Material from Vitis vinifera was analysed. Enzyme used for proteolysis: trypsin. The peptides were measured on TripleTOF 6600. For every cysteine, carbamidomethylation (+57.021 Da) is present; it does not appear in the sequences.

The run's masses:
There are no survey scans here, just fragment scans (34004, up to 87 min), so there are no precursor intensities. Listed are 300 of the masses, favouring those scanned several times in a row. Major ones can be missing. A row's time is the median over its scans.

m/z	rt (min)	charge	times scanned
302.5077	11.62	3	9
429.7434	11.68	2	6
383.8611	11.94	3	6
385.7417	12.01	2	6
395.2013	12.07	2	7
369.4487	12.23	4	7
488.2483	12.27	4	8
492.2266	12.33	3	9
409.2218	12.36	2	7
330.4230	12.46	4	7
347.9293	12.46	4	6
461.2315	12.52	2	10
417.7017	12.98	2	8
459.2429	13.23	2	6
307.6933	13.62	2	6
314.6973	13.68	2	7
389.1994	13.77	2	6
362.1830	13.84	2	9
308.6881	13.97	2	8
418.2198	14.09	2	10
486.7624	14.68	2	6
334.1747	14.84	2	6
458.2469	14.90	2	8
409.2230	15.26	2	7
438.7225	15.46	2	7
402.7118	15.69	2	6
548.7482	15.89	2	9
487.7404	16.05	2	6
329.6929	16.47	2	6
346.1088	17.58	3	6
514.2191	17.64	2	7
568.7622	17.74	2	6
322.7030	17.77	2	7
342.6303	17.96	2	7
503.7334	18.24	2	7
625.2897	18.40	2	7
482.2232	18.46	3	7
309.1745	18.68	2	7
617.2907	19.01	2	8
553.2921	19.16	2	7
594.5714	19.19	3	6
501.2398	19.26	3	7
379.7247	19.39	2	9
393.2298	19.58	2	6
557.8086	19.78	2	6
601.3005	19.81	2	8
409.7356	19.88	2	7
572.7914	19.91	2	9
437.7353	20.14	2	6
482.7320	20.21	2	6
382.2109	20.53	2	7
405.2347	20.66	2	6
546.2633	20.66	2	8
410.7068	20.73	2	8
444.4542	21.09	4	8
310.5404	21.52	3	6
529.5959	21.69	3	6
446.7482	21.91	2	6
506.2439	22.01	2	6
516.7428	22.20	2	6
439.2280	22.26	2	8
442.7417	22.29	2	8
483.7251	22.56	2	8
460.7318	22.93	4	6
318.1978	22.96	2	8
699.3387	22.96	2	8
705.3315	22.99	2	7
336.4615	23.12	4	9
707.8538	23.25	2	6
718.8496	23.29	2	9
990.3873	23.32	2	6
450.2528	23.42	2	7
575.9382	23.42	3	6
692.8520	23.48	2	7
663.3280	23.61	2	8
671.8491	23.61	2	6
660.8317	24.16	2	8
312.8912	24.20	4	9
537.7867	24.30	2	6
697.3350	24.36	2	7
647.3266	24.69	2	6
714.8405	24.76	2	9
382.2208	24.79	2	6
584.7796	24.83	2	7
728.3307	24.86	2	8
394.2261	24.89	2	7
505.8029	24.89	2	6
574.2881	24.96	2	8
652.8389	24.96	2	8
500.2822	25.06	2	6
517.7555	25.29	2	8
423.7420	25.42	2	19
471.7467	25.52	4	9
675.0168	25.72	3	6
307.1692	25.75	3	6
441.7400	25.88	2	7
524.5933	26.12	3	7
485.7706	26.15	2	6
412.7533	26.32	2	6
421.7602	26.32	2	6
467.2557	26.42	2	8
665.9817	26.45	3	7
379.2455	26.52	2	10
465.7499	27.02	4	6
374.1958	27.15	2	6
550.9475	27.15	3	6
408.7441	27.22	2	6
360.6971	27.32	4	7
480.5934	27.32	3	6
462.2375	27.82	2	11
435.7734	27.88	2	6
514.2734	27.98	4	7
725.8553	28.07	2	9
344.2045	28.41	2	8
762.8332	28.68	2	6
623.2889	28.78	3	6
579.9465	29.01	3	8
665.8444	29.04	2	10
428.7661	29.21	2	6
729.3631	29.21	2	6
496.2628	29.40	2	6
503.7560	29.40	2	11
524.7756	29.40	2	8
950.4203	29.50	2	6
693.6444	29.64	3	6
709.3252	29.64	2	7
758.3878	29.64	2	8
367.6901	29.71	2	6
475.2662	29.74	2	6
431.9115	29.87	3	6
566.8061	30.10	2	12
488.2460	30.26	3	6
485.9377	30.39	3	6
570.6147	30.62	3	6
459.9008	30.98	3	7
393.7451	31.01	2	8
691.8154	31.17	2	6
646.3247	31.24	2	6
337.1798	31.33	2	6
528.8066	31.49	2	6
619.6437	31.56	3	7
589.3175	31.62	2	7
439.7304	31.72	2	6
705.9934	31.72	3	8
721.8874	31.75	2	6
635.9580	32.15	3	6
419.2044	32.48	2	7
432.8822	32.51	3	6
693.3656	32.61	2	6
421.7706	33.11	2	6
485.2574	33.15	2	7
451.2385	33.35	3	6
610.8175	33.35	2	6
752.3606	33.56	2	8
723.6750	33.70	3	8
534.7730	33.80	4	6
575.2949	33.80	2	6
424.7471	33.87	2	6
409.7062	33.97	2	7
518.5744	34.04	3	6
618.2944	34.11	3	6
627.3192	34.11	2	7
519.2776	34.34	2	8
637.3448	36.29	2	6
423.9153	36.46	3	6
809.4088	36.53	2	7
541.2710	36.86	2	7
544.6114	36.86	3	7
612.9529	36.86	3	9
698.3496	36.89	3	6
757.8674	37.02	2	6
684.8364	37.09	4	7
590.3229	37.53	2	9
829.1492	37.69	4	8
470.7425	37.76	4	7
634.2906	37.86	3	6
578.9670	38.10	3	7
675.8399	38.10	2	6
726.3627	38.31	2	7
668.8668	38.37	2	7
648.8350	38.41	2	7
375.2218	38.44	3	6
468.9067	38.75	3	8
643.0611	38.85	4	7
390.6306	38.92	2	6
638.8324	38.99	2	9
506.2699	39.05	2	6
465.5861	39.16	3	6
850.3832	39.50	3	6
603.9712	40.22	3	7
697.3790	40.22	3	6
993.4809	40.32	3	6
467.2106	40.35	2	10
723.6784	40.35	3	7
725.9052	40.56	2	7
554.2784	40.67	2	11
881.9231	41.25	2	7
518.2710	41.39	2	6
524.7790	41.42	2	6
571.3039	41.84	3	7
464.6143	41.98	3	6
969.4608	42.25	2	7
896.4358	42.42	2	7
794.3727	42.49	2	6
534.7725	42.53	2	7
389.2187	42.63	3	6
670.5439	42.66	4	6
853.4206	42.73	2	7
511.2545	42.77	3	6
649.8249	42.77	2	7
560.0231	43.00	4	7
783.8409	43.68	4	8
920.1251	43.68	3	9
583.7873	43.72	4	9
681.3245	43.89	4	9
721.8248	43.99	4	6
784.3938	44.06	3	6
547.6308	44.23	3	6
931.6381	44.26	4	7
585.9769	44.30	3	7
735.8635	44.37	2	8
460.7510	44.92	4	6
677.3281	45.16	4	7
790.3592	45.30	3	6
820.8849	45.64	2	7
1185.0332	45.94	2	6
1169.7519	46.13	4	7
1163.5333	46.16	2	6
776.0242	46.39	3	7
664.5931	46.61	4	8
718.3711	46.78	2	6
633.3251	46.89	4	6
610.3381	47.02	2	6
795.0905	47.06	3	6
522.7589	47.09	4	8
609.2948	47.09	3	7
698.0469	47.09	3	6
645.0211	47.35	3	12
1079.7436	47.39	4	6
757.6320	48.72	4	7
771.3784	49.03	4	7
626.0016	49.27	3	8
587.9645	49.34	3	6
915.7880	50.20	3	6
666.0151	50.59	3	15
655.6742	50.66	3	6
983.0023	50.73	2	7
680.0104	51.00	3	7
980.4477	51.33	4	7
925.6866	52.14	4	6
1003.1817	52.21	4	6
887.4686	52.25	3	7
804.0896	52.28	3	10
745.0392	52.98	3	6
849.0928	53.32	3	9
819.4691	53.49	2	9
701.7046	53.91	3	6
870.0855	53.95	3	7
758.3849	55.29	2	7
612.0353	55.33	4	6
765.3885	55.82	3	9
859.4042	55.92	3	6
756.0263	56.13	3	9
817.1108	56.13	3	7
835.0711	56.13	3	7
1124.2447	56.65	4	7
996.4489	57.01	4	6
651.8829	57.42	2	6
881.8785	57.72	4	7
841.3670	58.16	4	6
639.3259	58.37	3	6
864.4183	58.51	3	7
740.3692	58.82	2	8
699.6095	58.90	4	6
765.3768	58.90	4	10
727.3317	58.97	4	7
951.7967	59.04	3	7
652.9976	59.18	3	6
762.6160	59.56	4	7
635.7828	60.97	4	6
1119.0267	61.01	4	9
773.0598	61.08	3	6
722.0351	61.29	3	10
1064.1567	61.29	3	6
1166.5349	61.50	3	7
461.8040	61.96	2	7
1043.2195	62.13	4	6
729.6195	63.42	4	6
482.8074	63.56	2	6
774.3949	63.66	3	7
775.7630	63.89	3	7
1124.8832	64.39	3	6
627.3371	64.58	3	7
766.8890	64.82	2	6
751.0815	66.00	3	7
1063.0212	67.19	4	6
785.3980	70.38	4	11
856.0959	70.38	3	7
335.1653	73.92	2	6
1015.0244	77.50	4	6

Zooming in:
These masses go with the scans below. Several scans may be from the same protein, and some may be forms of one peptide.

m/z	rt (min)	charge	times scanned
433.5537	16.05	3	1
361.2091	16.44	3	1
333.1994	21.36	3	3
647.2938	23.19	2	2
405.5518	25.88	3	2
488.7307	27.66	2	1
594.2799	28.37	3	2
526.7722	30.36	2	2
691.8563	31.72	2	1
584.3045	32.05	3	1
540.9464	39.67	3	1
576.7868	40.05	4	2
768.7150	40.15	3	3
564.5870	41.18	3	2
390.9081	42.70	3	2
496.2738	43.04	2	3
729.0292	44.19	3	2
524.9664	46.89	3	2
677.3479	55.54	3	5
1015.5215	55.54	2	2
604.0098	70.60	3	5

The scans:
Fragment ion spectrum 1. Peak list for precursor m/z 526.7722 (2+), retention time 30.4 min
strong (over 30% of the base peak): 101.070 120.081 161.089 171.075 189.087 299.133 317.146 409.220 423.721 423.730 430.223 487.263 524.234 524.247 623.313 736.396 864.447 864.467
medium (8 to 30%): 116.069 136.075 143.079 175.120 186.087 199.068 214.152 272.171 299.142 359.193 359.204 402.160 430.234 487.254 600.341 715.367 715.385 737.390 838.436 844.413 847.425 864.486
Rank 1: STQIVDFSR 98%
Protein: Polygalacturonase inhibitor (pgip, A7PW81)
Marked peaks: y1 +R 175.120 | y3 +FS 409.220 | y4 +D 524.247 | y5 +V 623.313 | y6 +I 736.396 | y7 +Q 864.467 | b2 +ST 189.087 | b3 +Q 317.146 | b4 +I 430.234 | y7-NH3 847.425 | y7-H2O++ 423.730 | b2-H2O 171.075 | b3-H2O 299.133 | a2 161.089 | immonium Q 101.070 | immonium F 120.081 | y6 isotope 737.390

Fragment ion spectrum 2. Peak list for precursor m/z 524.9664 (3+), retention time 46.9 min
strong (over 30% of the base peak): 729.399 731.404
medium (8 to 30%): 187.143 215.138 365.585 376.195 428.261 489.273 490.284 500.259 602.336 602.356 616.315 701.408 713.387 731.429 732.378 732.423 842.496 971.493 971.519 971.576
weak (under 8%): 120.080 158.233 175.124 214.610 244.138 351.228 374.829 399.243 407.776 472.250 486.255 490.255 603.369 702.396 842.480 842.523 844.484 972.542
Rank 1: FTRPNLIELINSR 99%
Protein: Polygalacturonase (VitviT2T_001787, A0ABY9BGQ5)
Marked peaks: y1 +R 175.124 | y3 +NS 376.195 | y4 +I 489.273 | y5 +L 602.356 | y6 +E 731.404 | y7 +I 844.484 | y12++ 713.387 | b5 616.315 | b6 +L 729.399 | b7 +I 842.496 | b8 +E 971.519 | b8++ 486.255 | y2-H2O 244.138 | y4-NH3 472.250 | a6 701.408 | immonium F 120.080 | y4 isotope 490.284 | y5 isotope 603.369

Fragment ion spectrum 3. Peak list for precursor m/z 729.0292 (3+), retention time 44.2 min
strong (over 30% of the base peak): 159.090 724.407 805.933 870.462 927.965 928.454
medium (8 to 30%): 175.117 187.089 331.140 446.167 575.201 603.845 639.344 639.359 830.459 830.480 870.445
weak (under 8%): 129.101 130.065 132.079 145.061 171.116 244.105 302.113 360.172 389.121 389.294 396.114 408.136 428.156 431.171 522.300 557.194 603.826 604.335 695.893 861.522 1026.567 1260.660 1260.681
Rank 1: SGWDEYGIAYGRPSSGITIR 99%
Protein: Polygalacturonase (VitviT2T_001787, A0ABY9BGQ5)
Marked peaks: y1 +R 175.117 | y8 830.480 | y10++ +GR 522.300 | y11++ +Y 603.826 | y12++ +A 639.359 | y13++ +I 695.893 | y14++ +G 724.407 | y15++ +Y 805.933 | y16++ +E 870.462 | y17++ +D 927.965 | b2 +SG 145.061 | b3 +W 331.140 | b4 +D 446.167 | b5 +E 575.201 | y10-NH3 1026.567 | y12-NH3 1260.660 | b4-H2O 428.156 | b5-H2O 557.194 | int GI 171.116 | int GW 244.105 | int WD 302.113 | int DEY 408.136 | immonium W 159.090 | y11++ isotope 604.335 | y17++ isotope 928.454

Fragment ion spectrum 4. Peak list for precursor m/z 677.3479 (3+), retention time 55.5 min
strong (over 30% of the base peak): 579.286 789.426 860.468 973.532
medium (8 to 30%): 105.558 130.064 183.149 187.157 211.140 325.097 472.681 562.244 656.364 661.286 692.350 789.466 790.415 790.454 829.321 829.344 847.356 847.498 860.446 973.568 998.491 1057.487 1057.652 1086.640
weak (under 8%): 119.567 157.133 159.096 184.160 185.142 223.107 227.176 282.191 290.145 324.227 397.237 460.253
Rank 1: ATQDTGSWPLIAPLPSYGR 90%
Protein: Polygalacturonase (VitviT2T_001787, A0ABY9BGQ5)
Marked peaks: y5 579.286 | y5++ 290.145 | y6 +L 692.350 | y7 +P 789.426 | y8 +A 860.468 | y9 +I 973.532 | y10 +L 1086.640 | b7 661.286 | b8 +W 847.356 | b10 +PL 1057.487 | y5-NH3 562.244 | b8-H2O 829.344 | int PL-CO 183.149 | int PL 211.140 | int LI 227.176 | int PLI 324.227

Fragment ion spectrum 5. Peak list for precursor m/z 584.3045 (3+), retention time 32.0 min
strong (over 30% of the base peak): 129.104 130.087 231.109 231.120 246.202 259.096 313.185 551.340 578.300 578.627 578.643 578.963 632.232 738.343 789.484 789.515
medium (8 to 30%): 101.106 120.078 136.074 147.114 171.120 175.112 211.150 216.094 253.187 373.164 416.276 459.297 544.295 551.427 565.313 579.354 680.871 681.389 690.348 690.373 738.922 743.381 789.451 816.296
Rank 1: QFDGSDPSKPIYVAVK 90%
Protein: Cytochrome b5 heme-binding domain-containing protein (VitviT2T_004925, A0ABY9BT11)
Marked peaks: y1 +K 147.114 | y5 579.354 | y7 +PI 789.484 | y8++ +K 459.297 | y10++ +PS 551.340 | y13++ +GSD 680.871 | y1-H2O 129.104 | y1-NH3 130.087 | b6-H2O 632.232 | precursor-H2O+++ 578.300 | precursor-NH3+++ 578.627 | int PSK 313.185 | immonium K 101.106 | immonium F 120.078 | immonium Y 136.074 | precursor-H2O+++ isotope 578.643

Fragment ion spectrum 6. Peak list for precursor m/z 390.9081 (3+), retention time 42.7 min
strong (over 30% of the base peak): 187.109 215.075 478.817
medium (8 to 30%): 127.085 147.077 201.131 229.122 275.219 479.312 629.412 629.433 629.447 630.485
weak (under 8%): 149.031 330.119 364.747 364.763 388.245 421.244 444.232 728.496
Rank 1: DVDLVQILKK 99%
Protein: Uncharacterized protein (VitviT2T_001172, A0ABY9BES4)
Marked peaks: y2 +KK 275.219 | y5 +QIL 629.433 | y6 +V 728.496 | y6++ 364.747 | y8++ +DL 478.817 | b3 +DVD 330.119 | a2 187.109 | y8++ isotope 479.312

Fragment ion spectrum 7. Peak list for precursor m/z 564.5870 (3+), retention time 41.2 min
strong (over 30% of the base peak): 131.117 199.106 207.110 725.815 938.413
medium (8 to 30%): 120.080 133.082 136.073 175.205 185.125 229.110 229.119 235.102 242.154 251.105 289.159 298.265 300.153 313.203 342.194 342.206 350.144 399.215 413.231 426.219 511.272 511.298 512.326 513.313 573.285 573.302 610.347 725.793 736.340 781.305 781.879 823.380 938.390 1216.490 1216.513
Rank 1: LQSFDYDSYFHNR 99%
Protein: Polygalacturonase inhibitor (pgip, A7PW81)
Marked peaks: y2 +NR 289.159 | y3 +H 426.219 | y4 +F 573.285 | y5 +Y 736.340 | y6 +S 823.380 | y7 +D 938.413 | y9 +DY 1216.513 | y11++ +SF 725.815 | b2 +LQ 242.154 | y12-NH3++ 781.305 | b8-H2O 938.390 | immonium F 120.080 | immonium Y 136.073

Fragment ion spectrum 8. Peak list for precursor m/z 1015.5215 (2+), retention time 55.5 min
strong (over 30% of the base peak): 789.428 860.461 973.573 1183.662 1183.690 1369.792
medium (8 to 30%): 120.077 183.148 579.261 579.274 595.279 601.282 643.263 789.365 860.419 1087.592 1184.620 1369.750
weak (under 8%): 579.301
Rank 1: ATQDTGSWPLIAPLPSYGR 90%
Protein: Polygalacturonase (VitviT2T_001787, A0ABY9BGQ5)
Marked peaks: y5 579.301 | y7 +PL 789.428 | y8 +A 860.461 | y9 +I 973.573 | y11 +PL 1183.690 | y12 +W 1369.750 | b7-H2O 643.263

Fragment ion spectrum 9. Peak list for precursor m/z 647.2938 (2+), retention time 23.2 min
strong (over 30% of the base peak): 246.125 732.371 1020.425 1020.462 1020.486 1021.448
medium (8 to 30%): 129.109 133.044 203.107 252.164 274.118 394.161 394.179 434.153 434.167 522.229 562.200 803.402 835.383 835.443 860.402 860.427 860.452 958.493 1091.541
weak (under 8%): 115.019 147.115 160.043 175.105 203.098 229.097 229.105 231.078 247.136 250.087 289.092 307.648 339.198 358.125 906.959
Rank 1: CLCGAPLQSCK 99%
Protein: Polygalacturonase inhibitor (pgip, A7PW81)
Marked peaks: y1 +K 147.115 | y3 +SC 394.179 | y4 +Q 522.229 | y6 +PL 732.371 | y7 +A 803.402 | y8 +G 860.427 | y9 +C 1020.462 | b2 +CL 274.118 | b3 +C 434.153 | b5 +GA 562.200 | a1 133.044 | a2 246.125 | int CGA 289.092 | int PLQ 339.198

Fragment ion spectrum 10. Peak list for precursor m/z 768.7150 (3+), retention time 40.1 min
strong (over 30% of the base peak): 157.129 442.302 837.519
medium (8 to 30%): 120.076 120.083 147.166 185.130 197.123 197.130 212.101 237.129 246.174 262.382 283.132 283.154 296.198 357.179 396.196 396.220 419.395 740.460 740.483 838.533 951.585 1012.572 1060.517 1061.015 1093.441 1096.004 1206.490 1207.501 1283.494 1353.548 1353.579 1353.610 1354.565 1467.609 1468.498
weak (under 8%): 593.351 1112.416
Rank 1: IAGDVGDHPDDNFNPNALPVVK 90%
Protein: Polygalacturonase (VitviT2T_001787, A0ABY9BGQ5)
Marked peaks: y2 +VK 246.174 | y4 +PV 442.302 | y7 +NAL 740.460 | y8 +P 837.519 | y9 +N 951.585 | y20++ 1060.517 | y21++ +A 1096.004 | b2 +IA 185.130 | b4 +GD 357.179 | b12 1206.490 | b13 +F 1353.579 | b14 +N 1467.609 | a2 157.129 | int PV 197.130 | int NP 212.101 | int PVV 296.198 | int PNAL 396.220 | immonium F 120.083 | y8 isotope 838.533 | y20++ isotope 1061.015 | b12 isotope 1207.501 | b13 isotope 1354.565

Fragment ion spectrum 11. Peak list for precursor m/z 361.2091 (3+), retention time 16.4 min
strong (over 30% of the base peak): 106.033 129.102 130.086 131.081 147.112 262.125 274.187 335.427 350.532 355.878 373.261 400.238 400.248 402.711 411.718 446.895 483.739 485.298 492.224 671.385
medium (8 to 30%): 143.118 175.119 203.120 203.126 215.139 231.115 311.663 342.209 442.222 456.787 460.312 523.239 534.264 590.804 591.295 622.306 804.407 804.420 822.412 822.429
Rank 1: HRNDVISIK 99%
Protein: Polygalacturonase (VitviT2T_001787, A0ABY9BGQ5)
Marked peaks: y1 +K 147.112 | y4 +ISI 460.312 | b4 523.239 | b4++ 262.125 | b5 +V 622.306 | b5++ 311.663 | b7 +IS 822.429 | b7++ 411.718 | y1-H2O 129.102 | y1-NH3 130.086 | b7-H2O 804.407 | b7-H2O++ 402.711

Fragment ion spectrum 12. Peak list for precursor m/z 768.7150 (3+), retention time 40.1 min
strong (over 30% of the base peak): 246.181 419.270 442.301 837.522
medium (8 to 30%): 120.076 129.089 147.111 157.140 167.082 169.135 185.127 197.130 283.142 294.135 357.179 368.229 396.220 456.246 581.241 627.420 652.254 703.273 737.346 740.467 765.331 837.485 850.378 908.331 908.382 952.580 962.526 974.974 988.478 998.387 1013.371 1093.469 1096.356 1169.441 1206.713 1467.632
Same precursor as scan 10 and at about the same time. The peaks in common include scan 10's b2, b4, b14, y2, y4, y7 and y8.
Rank 1: IAGDVGDHPDDNFNPNALPVVK 90%
Protein: Polygalacturonase (VitviT2T_001787, A0ABY9BGQ5)
Marked peaks: y1 +K 147.111 | y2 +V 246.181 | y4 +PV 442.301 | y7 +NAL 740.467 | y8 +P 837.522 | y8++ 419.270 | b2 +IA 185.127 | b4 +GD 357.179 | b5 +V 456.246 | b8 +GDH 765.331 | b14 1467.632 | int PV-CO 169.135 | int PV 197.130 | int PNA 283.142 | int PNAL 396.220 | int PDDNFN 703.273

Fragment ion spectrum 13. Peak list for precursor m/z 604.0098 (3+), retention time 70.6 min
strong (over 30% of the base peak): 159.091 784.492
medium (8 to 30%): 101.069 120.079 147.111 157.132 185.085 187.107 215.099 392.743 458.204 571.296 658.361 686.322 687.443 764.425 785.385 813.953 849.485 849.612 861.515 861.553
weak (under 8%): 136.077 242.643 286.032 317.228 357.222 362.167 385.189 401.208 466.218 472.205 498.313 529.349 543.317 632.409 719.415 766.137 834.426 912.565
Rank 1: DVWGLDVLQPGSIIGLK 99%
Protein: Polygalacturonase (VitviT2T_001787, A0ABY9BGQ5)
Marked peaks: y1 +K 147.111 | y3 +GL 317.228 | y7 687.443 | y8 +P 784.492 | y8++ 392.743 | y9 +Q 912.565 | b2 +DV 215.099 | b4 +WG 458.204 | b5 +L 571.296 | b6 +D 686.322 | b7 +V 785.385 | a2 187.107 | immonium Q 101.069 | immonium W 159.091

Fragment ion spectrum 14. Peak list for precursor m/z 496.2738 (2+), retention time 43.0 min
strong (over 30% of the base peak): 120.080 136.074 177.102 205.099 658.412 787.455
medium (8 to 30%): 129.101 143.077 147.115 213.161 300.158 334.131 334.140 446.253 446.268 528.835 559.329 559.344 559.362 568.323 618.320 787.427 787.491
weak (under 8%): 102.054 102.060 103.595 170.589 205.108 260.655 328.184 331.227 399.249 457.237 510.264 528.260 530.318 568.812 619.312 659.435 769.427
Rank 1: GFEVIDAIK 90%
Protein: Peroxidase (VitviT2T_010618, A0ABY9C8A7)
Marked peaks: y1 +K 147.115 | y3 +AI 331.227 | y4 +D 446.268 | y5 +I 559.344 | y6 +V 658.412 | y7 +E 787.455 | b2 +GF 205.099 | b3 +E 334.140 | y1-H2O 129.101 | y7-H2O 769.427 | a2 177.102 | int VI 213.161 | int IDA 300.158 | int VID 328.184 | immonium E 102.054 | immonium F 120.080

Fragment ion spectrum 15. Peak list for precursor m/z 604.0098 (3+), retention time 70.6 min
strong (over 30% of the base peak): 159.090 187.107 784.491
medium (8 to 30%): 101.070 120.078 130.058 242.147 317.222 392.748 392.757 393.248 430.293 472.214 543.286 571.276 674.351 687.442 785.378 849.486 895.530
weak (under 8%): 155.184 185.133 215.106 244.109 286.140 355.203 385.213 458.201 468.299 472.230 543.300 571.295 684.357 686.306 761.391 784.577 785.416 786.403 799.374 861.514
The same precursor as scan 13 and at about the same time. Shared peaks include scan 13's b4, b5, b6, b7, y3, y7, y8 and y8++.
Rank 1: DVWGLDVLQPGSIIGLK 99%
Protein: Polygalacturonase (VitviT2T_001787, A0ABY9BGQ5)
Marked peaks: y3 +GLK 317.222 | y4 +I 430.293 | y7 +GSI 687.442 | y8 +P 784.491 | y8++ 392.748 | b2 +DV 215.106 | b4 +WG 458.201 | b5 +L 571.295 | b6 +D 686.306 | b7 +V 785.378 | y9-NH3 895.530 | a2 187.107 | a5 543.286 | int LQ 242.147 | int WG 244.109 | int GLD 286.140 | int GLDV 385.213 | int WGLD 472.214 | immonium Q 101.070 | immonium W 159.090 | y8++ isotope 393.248

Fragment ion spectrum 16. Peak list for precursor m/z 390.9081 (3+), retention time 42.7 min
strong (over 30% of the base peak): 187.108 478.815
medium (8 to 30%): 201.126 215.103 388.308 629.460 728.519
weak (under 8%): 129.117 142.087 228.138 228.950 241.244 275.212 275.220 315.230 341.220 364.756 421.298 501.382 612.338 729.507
Same precursor as scan 6 and at about the same time. Shared peaks include scan 6's y2, y6++ and y8++.
Rank 1: DVDLVQILKK 99%
Protein: Uncharacterized protein (VitviT2T_001172, A0ABY9BES4)
Marked peaks: y2 +KK 275.212 | y3 +L 388.308 | y4 +I 501.382 | y5 +Q 629.460 | y5++ 315.230 | y6 +V 728.519 | y6++ 364.756 | y7++ +L 421.298 | y8++ +D 478.815 | b2 +DV 215.103 | a2 187.108 | int VQ 228.138 | int LVQ 341.220

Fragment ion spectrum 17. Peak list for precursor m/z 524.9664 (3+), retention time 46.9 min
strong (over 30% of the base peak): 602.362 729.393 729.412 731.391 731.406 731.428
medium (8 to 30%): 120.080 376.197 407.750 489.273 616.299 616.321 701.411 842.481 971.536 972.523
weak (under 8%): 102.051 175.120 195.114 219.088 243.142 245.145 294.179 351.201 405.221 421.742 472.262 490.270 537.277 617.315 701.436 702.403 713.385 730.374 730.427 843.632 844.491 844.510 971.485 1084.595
Same precursor as scan 2 and at about the same time. Shared peaks include scan 2's b7, b8, y1, y3, y4, y5, y6 and y7.
Rank 1: FTRPNLIELINSR 99%
Protein: Polygalacturonase (VitviT2T_001787, A0ABY9BGQ5)
Marked peaks: y1 +R 175.120 | y3 +NS 376.197 | y4 +I 489.273 | y4++ 245.145 | y5 +L 602.362 | y6 +E 731.406 | y7 +I 844.491 | b3 +FTR 405.221 | b5 +PN 616.321 | b6 +L 729.412 | b7 +I 842.481 | b7++ 421.742 | b8 +E 971.536 | b9 +L 1084.595 | y4-NH3 472.262 | a6 701.411 | immonium F 120.080 | y4 isotope 490.270 | b5 isotope 617.315 | a6 isotope 702.403 | b6 isotope 730.427 | b8 isotope 972.523

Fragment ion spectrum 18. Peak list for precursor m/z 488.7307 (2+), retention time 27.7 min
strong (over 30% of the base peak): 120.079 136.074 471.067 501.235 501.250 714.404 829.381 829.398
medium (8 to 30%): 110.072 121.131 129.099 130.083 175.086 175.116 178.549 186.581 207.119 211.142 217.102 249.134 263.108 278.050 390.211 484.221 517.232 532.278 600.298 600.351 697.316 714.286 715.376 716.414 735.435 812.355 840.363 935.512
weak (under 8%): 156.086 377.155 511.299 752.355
Rank 1: FDNVYYR 98%
Protein: Peroxidase (VitviT2T_010618, A0ABY9C8A7)
Marked peaks: y1 +R 175.116 | y3 +YY 501.250 | y4 +V 600.298 | y6 +DN 829.381 | b2 +FD 263.108 | b3 +N 377.155 | y3-NH3 484.221 | y5-NH3 697.316 | y6-NH3 812.355 | immonium F 120.079 | immonium Y 136.074

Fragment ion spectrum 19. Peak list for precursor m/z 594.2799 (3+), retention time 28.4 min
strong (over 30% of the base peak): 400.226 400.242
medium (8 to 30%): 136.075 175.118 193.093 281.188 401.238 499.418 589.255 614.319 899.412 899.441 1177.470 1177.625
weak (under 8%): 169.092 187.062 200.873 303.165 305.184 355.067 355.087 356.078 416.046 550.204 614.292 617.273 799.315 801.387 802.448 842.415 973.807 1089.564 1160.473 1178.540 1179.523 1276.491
Rank 1: unassigned

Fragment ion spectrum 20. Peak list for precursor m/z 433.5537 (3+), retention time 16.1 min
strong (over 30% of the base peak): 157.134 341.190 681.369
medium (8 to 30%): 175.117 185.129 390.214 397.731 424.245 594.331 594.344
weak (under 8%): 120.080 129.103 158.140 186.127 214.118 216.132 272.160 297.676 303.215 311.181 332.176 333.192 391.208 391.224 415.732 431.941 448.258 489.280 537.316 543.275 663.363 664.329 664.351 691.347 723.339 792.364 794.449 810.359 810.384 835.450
Rank 1: NVIHGSDSVGSAR 90%
Protein: Nucleoside diphosphate kinase (VitviT2T_023291, A0ABY9DCJ8)
Marked peaks: y1 +R 175.117 | y3 +SA 333.192 | y4 +G 390.214 | y5 +V 489.280 | y7 +DS 691.347 | y11++ 543.275 | b2 +NV 214.118 | b7 723.339 | b8 +S 810.384 | b8-H2O 792.364 | a2 186.127 | y4 isotope 391.224

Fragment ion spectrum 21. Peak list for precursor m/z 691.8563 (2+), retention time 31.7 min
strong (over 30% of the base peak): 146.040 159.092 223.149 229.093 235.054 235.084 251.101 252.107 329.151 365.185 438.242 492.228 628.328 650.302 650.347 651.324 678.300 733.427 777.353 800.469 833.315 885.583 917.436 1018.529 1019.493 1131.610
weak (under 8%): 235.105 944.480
Rank 1: NHLTGPIPDSFGK 85%; else another sequence or form 15%
Protein: Polygalacturonase inhibitor (pgip, A7PW81)
Marked peaks: y4 438.242 | y6 +PD 650.302 | y10 1018.529 | y11 +L 1131.610 | b2 +NH 252.107 | b3 +L 365.185 | b7 733.427 | b2-NH3 235.084

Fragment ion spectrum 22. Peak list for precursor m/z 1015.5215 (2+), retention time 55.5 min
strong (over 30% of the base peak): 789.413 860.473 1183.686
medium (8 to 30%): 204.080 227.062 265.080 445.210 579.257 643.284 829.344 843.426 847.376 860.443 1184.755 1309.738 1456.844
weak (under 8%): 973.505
Same precursor as scan 8 and at about the same time. The peaks in common include that scan's y7, y8 and y11.
Rank 1: ATQDTGSWPLIAPLPSYGR 60%; else another sequence or form 40%
Protein: Polygalacturonase (VitviT2T_001787, A0ABY9BGQ5), if the peptide is right
Marked peaks: y7 789.413 | y8 +A 860.473 | y11 +PLI 1183.686 | y13 +SW 1456.844 | b8 847.376 | y8-NH3 843.426 | b7-H2O 643.284 | b8-H2O 829.344

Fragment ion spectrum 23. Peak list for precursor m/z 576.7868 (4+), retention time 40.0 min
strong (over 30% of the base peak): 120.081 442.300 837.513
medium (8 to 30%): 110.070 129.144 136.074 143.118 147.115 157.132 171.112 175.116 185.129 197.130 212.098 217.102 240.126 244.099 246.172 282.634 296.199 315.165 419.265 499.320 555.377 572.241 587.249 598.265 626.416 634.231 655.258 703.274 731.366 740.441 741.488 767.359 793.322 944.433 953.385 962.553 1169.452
The same neutral mass as scan 10, at another charge and at about the same time. Shared peaks include that scan's b2, y2, y4 and y8.
Rank 1: IAGDVGDHPDDNFNPNALPVVK 90%
Protein: Polygalacturonase (VitviT2T_001787, A0ABY9BGQ5)
Marked peaks: y1 +K 147.115 | y2 +V 246.172 | y4 +PV 442.300 | y5 +L 555.377 | y6 +A 626.416 | y7 +N 740.441 | y8 +P 837.513 | y8++ 419.265 | b2 +IA 185.129 | a2 157.132 | int PV 197.130 | int NP 212.098 | int PVV 296.199 | int PDDNFN 703.274 | immonium H 110.070 | immonium F 120.081

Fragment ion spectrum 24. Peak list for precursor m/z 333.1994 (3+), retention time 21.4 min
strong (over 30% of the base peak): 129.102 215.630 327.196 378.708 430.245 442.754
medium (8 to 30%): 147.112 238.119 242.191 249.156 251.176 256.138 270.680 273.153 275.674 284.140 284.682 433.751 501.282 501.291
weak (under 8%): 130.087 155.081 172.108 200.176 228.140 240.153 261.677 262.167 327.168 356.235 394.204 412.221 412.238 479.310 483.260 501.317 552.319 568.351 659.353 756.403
Rank 1: IKPGTAPWK 85%; else another sequence or form 15%
Protein: Polygalacturonase (VitviT2T_001787, A0ABY9BGQ5)
Marked peaks: y1 +K 147.112 | y3 +PW 430.245 | y3++ 215.630 | y4 +A 501.282 | y6 +GT 659.353 | y7 +P 756.403 | y7++ 378.708 | y8++ +K 442.754 | b2 +IK 242.191 | b5++ +PGT 249.156 | b6 +A 568.351 | b6++ 284.682 | y1-H2O 129.102 | y1-NH3 130.087 | y3-H2O 412.238 | y8-H2O++ 433.751 | b5-H2O 479.310 | b5-H2O++ 240.153 | b6-H2O++ 275.674 | precursor-H2O+++ 327.196 | int PG 155.081 | int PW 284.140 | int PGTA 327.168

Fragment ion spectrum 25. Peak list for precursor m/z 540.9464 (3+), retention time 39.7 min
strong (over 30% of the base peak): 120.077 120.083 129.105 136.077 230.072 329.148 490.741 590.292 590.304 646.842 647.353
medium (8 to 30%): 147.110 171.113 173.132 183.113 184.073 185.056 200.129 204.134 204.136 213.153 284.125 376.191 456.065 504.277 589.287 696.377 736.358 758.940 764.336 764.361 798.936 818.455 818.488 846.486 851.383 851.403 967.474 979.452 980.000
Rank 1: NDVISIKDFGGVGDGK 99%
Protein: Polygalacturonase (VitviT2T_001787, A0ABY9BGQ5)
Marked peaks: y1 +K 147.110 | y2 +G 204.134 | y4 +GD 376.191 | y7 +GGV 589.287 | y8 +F 736.358 | y9 +D 851.383 | y10 +K 979.452 | y12++ +SI 590.304 | y13++ +I 646.842 | y14++ +V 696.377 | b2 +ND 230.072 | b3 +V 329.148 | y1-H2O 129.105 | int IKDF 504.277 | immonium F 120.083 | y13++ isotope 647.353

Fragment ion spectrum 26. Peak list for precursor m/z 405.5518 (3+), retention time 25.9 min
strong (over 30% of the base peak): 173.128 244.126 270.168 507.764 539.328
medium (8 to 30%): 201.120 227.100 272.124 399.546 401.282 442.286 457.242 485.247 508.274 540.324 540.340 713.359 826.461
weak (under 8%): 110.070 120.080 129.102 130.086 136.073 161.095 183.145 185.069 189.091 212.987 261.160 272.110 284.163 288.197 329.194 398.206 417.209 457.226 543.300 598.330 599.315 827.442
Rank 1: SLTSLDLSHNK 98%
Protein: Polygalacturonase inhibitor (pgip, A7PW81)
Marked peaks: y2 +NK 261.160 | y4 +SH 485.247 | y5 +L 598.330 | y6 +D 713.359 | y8++ +SL 457.242 | y9++ +T 507.764 | b2 +SL 201.120 | y1-H2O 129.102 | y1-NH3 130.086 | y2-NH3 244.126 | b3-H2O 284.163 | a2 173.128 | precursor-H2O+++ 399.546 | int TS-CO 161.095 | int TS 189.091 | immonium H 110.070 | y9++ isotope 508.274

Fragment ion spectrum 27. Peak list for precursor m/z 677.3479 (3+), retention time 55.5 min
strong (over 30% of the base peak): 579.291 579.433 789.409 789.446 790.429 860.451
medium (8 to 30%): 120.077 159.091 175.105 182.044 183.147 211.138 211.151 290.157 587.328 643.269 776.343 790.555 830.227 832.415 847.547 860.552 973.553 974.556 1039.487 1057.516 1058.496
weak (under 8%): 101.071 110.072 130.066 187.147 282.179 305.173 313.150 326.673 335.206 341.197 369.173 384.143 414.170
The same precursor as scan 4 and at about the same time. Shared peaks include scan 4's y5, y7, y8 and y9.
Rank 1: ATQDTGSWPLIAPLPSYGR 60%; else another sequence or form 40%
Protein: Polygalacturonase (VitviT2T_001787, A0ABY9BGQ5), if the peptide is right
Marked peaks: y5 579.291 | y5++ 290.157 | y7 +PL 789.409 | y8 +A 860.451 | y9 +I 973.553 | b10 1057.516 | b7-H2O 643.269 | b10-H2O 1039.487 | int IAP 282.179 | immonium Q 101.071 | immonium W 159.091

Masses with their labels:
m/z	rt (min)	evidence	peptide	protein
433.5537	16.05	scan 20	NVIHGSDSVGSAR	Nucleoside diphosphate kinase (A0ABY9DCJ8)
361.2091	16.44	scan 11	HRNDVISIK	Polygalacturonase (A0ABY9BGQ5)
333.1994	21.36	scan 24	IKPGTAPWK	Polygalacturonase (A0ABY9BGQ5)
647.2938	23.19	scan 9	CLCGAPLQSCK	pgip
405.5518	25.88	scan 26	SLTSLDLSHNK	pgip
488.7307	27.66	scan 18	FDNVYYR	Peroxidase (A0ABY9C8A7)
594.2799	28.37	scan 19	unknown	-
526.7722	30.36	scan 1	STQIVDFSR	pgip
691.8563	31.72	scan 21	NHLTGPIPDSFGK	pgip
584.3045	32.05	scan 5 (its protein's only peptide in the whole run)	QFDGSDPSKPIYVAVK	Cytochrome b5 heme-binding domain-containing protein (A0ABY9BT11) (rests on one peptide)
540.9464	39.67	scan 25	NDVISIKDFGGVGDGK	Polygalacturonase (A0ABY9BGQ5)
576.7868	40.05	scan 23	IAGDVGDHPDDNFNPNALPVVK	Polygalacturonase (A0ABY9BGQ5)
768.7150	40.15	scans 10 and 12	IAGDVGDHPDDNFNPNALPVVK	Polygalacturonase (A0ABY9BGQ5)
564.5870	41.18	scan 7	LQSFDYDSYFHNR	pgip
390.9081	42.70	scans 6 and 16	DVDLVQILKK	Uncharacterized protein (A0ABY9BES4)
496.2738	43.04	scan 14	GFEVIDAIK	Peroxidase (A0ABY9C8A7)
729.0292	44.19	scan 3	SGWDEYGIAYGRPSSGITIR	Polygalacturonase (A0ABY9BGQ5)
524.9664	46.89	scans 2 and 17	FTRPNLIELINSR	Polygalacturonase (A0ABY9BGQ5)
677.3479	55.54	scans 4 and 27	ATQDTGSWPLIAPLPSYGR	Polygalacturonase (A0ABY9BGQ5)
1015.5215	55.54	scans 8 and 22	ATQDTGSWPLIAPLPSYGR	Polygalacturonase (A0ABY9BGQ5)
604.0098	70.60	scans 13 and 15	DVWGLDVLQPGSIIGLK	Polygalacturonase (A0ABY9BGQ5)

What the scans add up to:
- Scans 1, 7, 9, 21 and 26: 5 peptides of Polygalacturonase inhibitor (pgip, A7PW81). These scans cover residues 180-192, 243-251, 266-276 and 310-333 of its 333 residues.
- Scans 2, 3, 4, 8, 10, 11, 12, 13, 15, 17, 23, 24 and 25: 8 peptides of Polygalacturonase (VitviT2T_001787, A0ABY9BGQ5). These scans cover residues 283-300, 355-373, 421-433, 503-522, 591-612, 618-634 and 652-660 of its 692 residues. Scans 22 and 27 may belong here too.
- Scans 14 and 18: 2 peptides of Peroxidase (VitviT2T_010618, A0ABY9C8A7). These scans cover residues 101-109 and 254-260 of its 327 residues.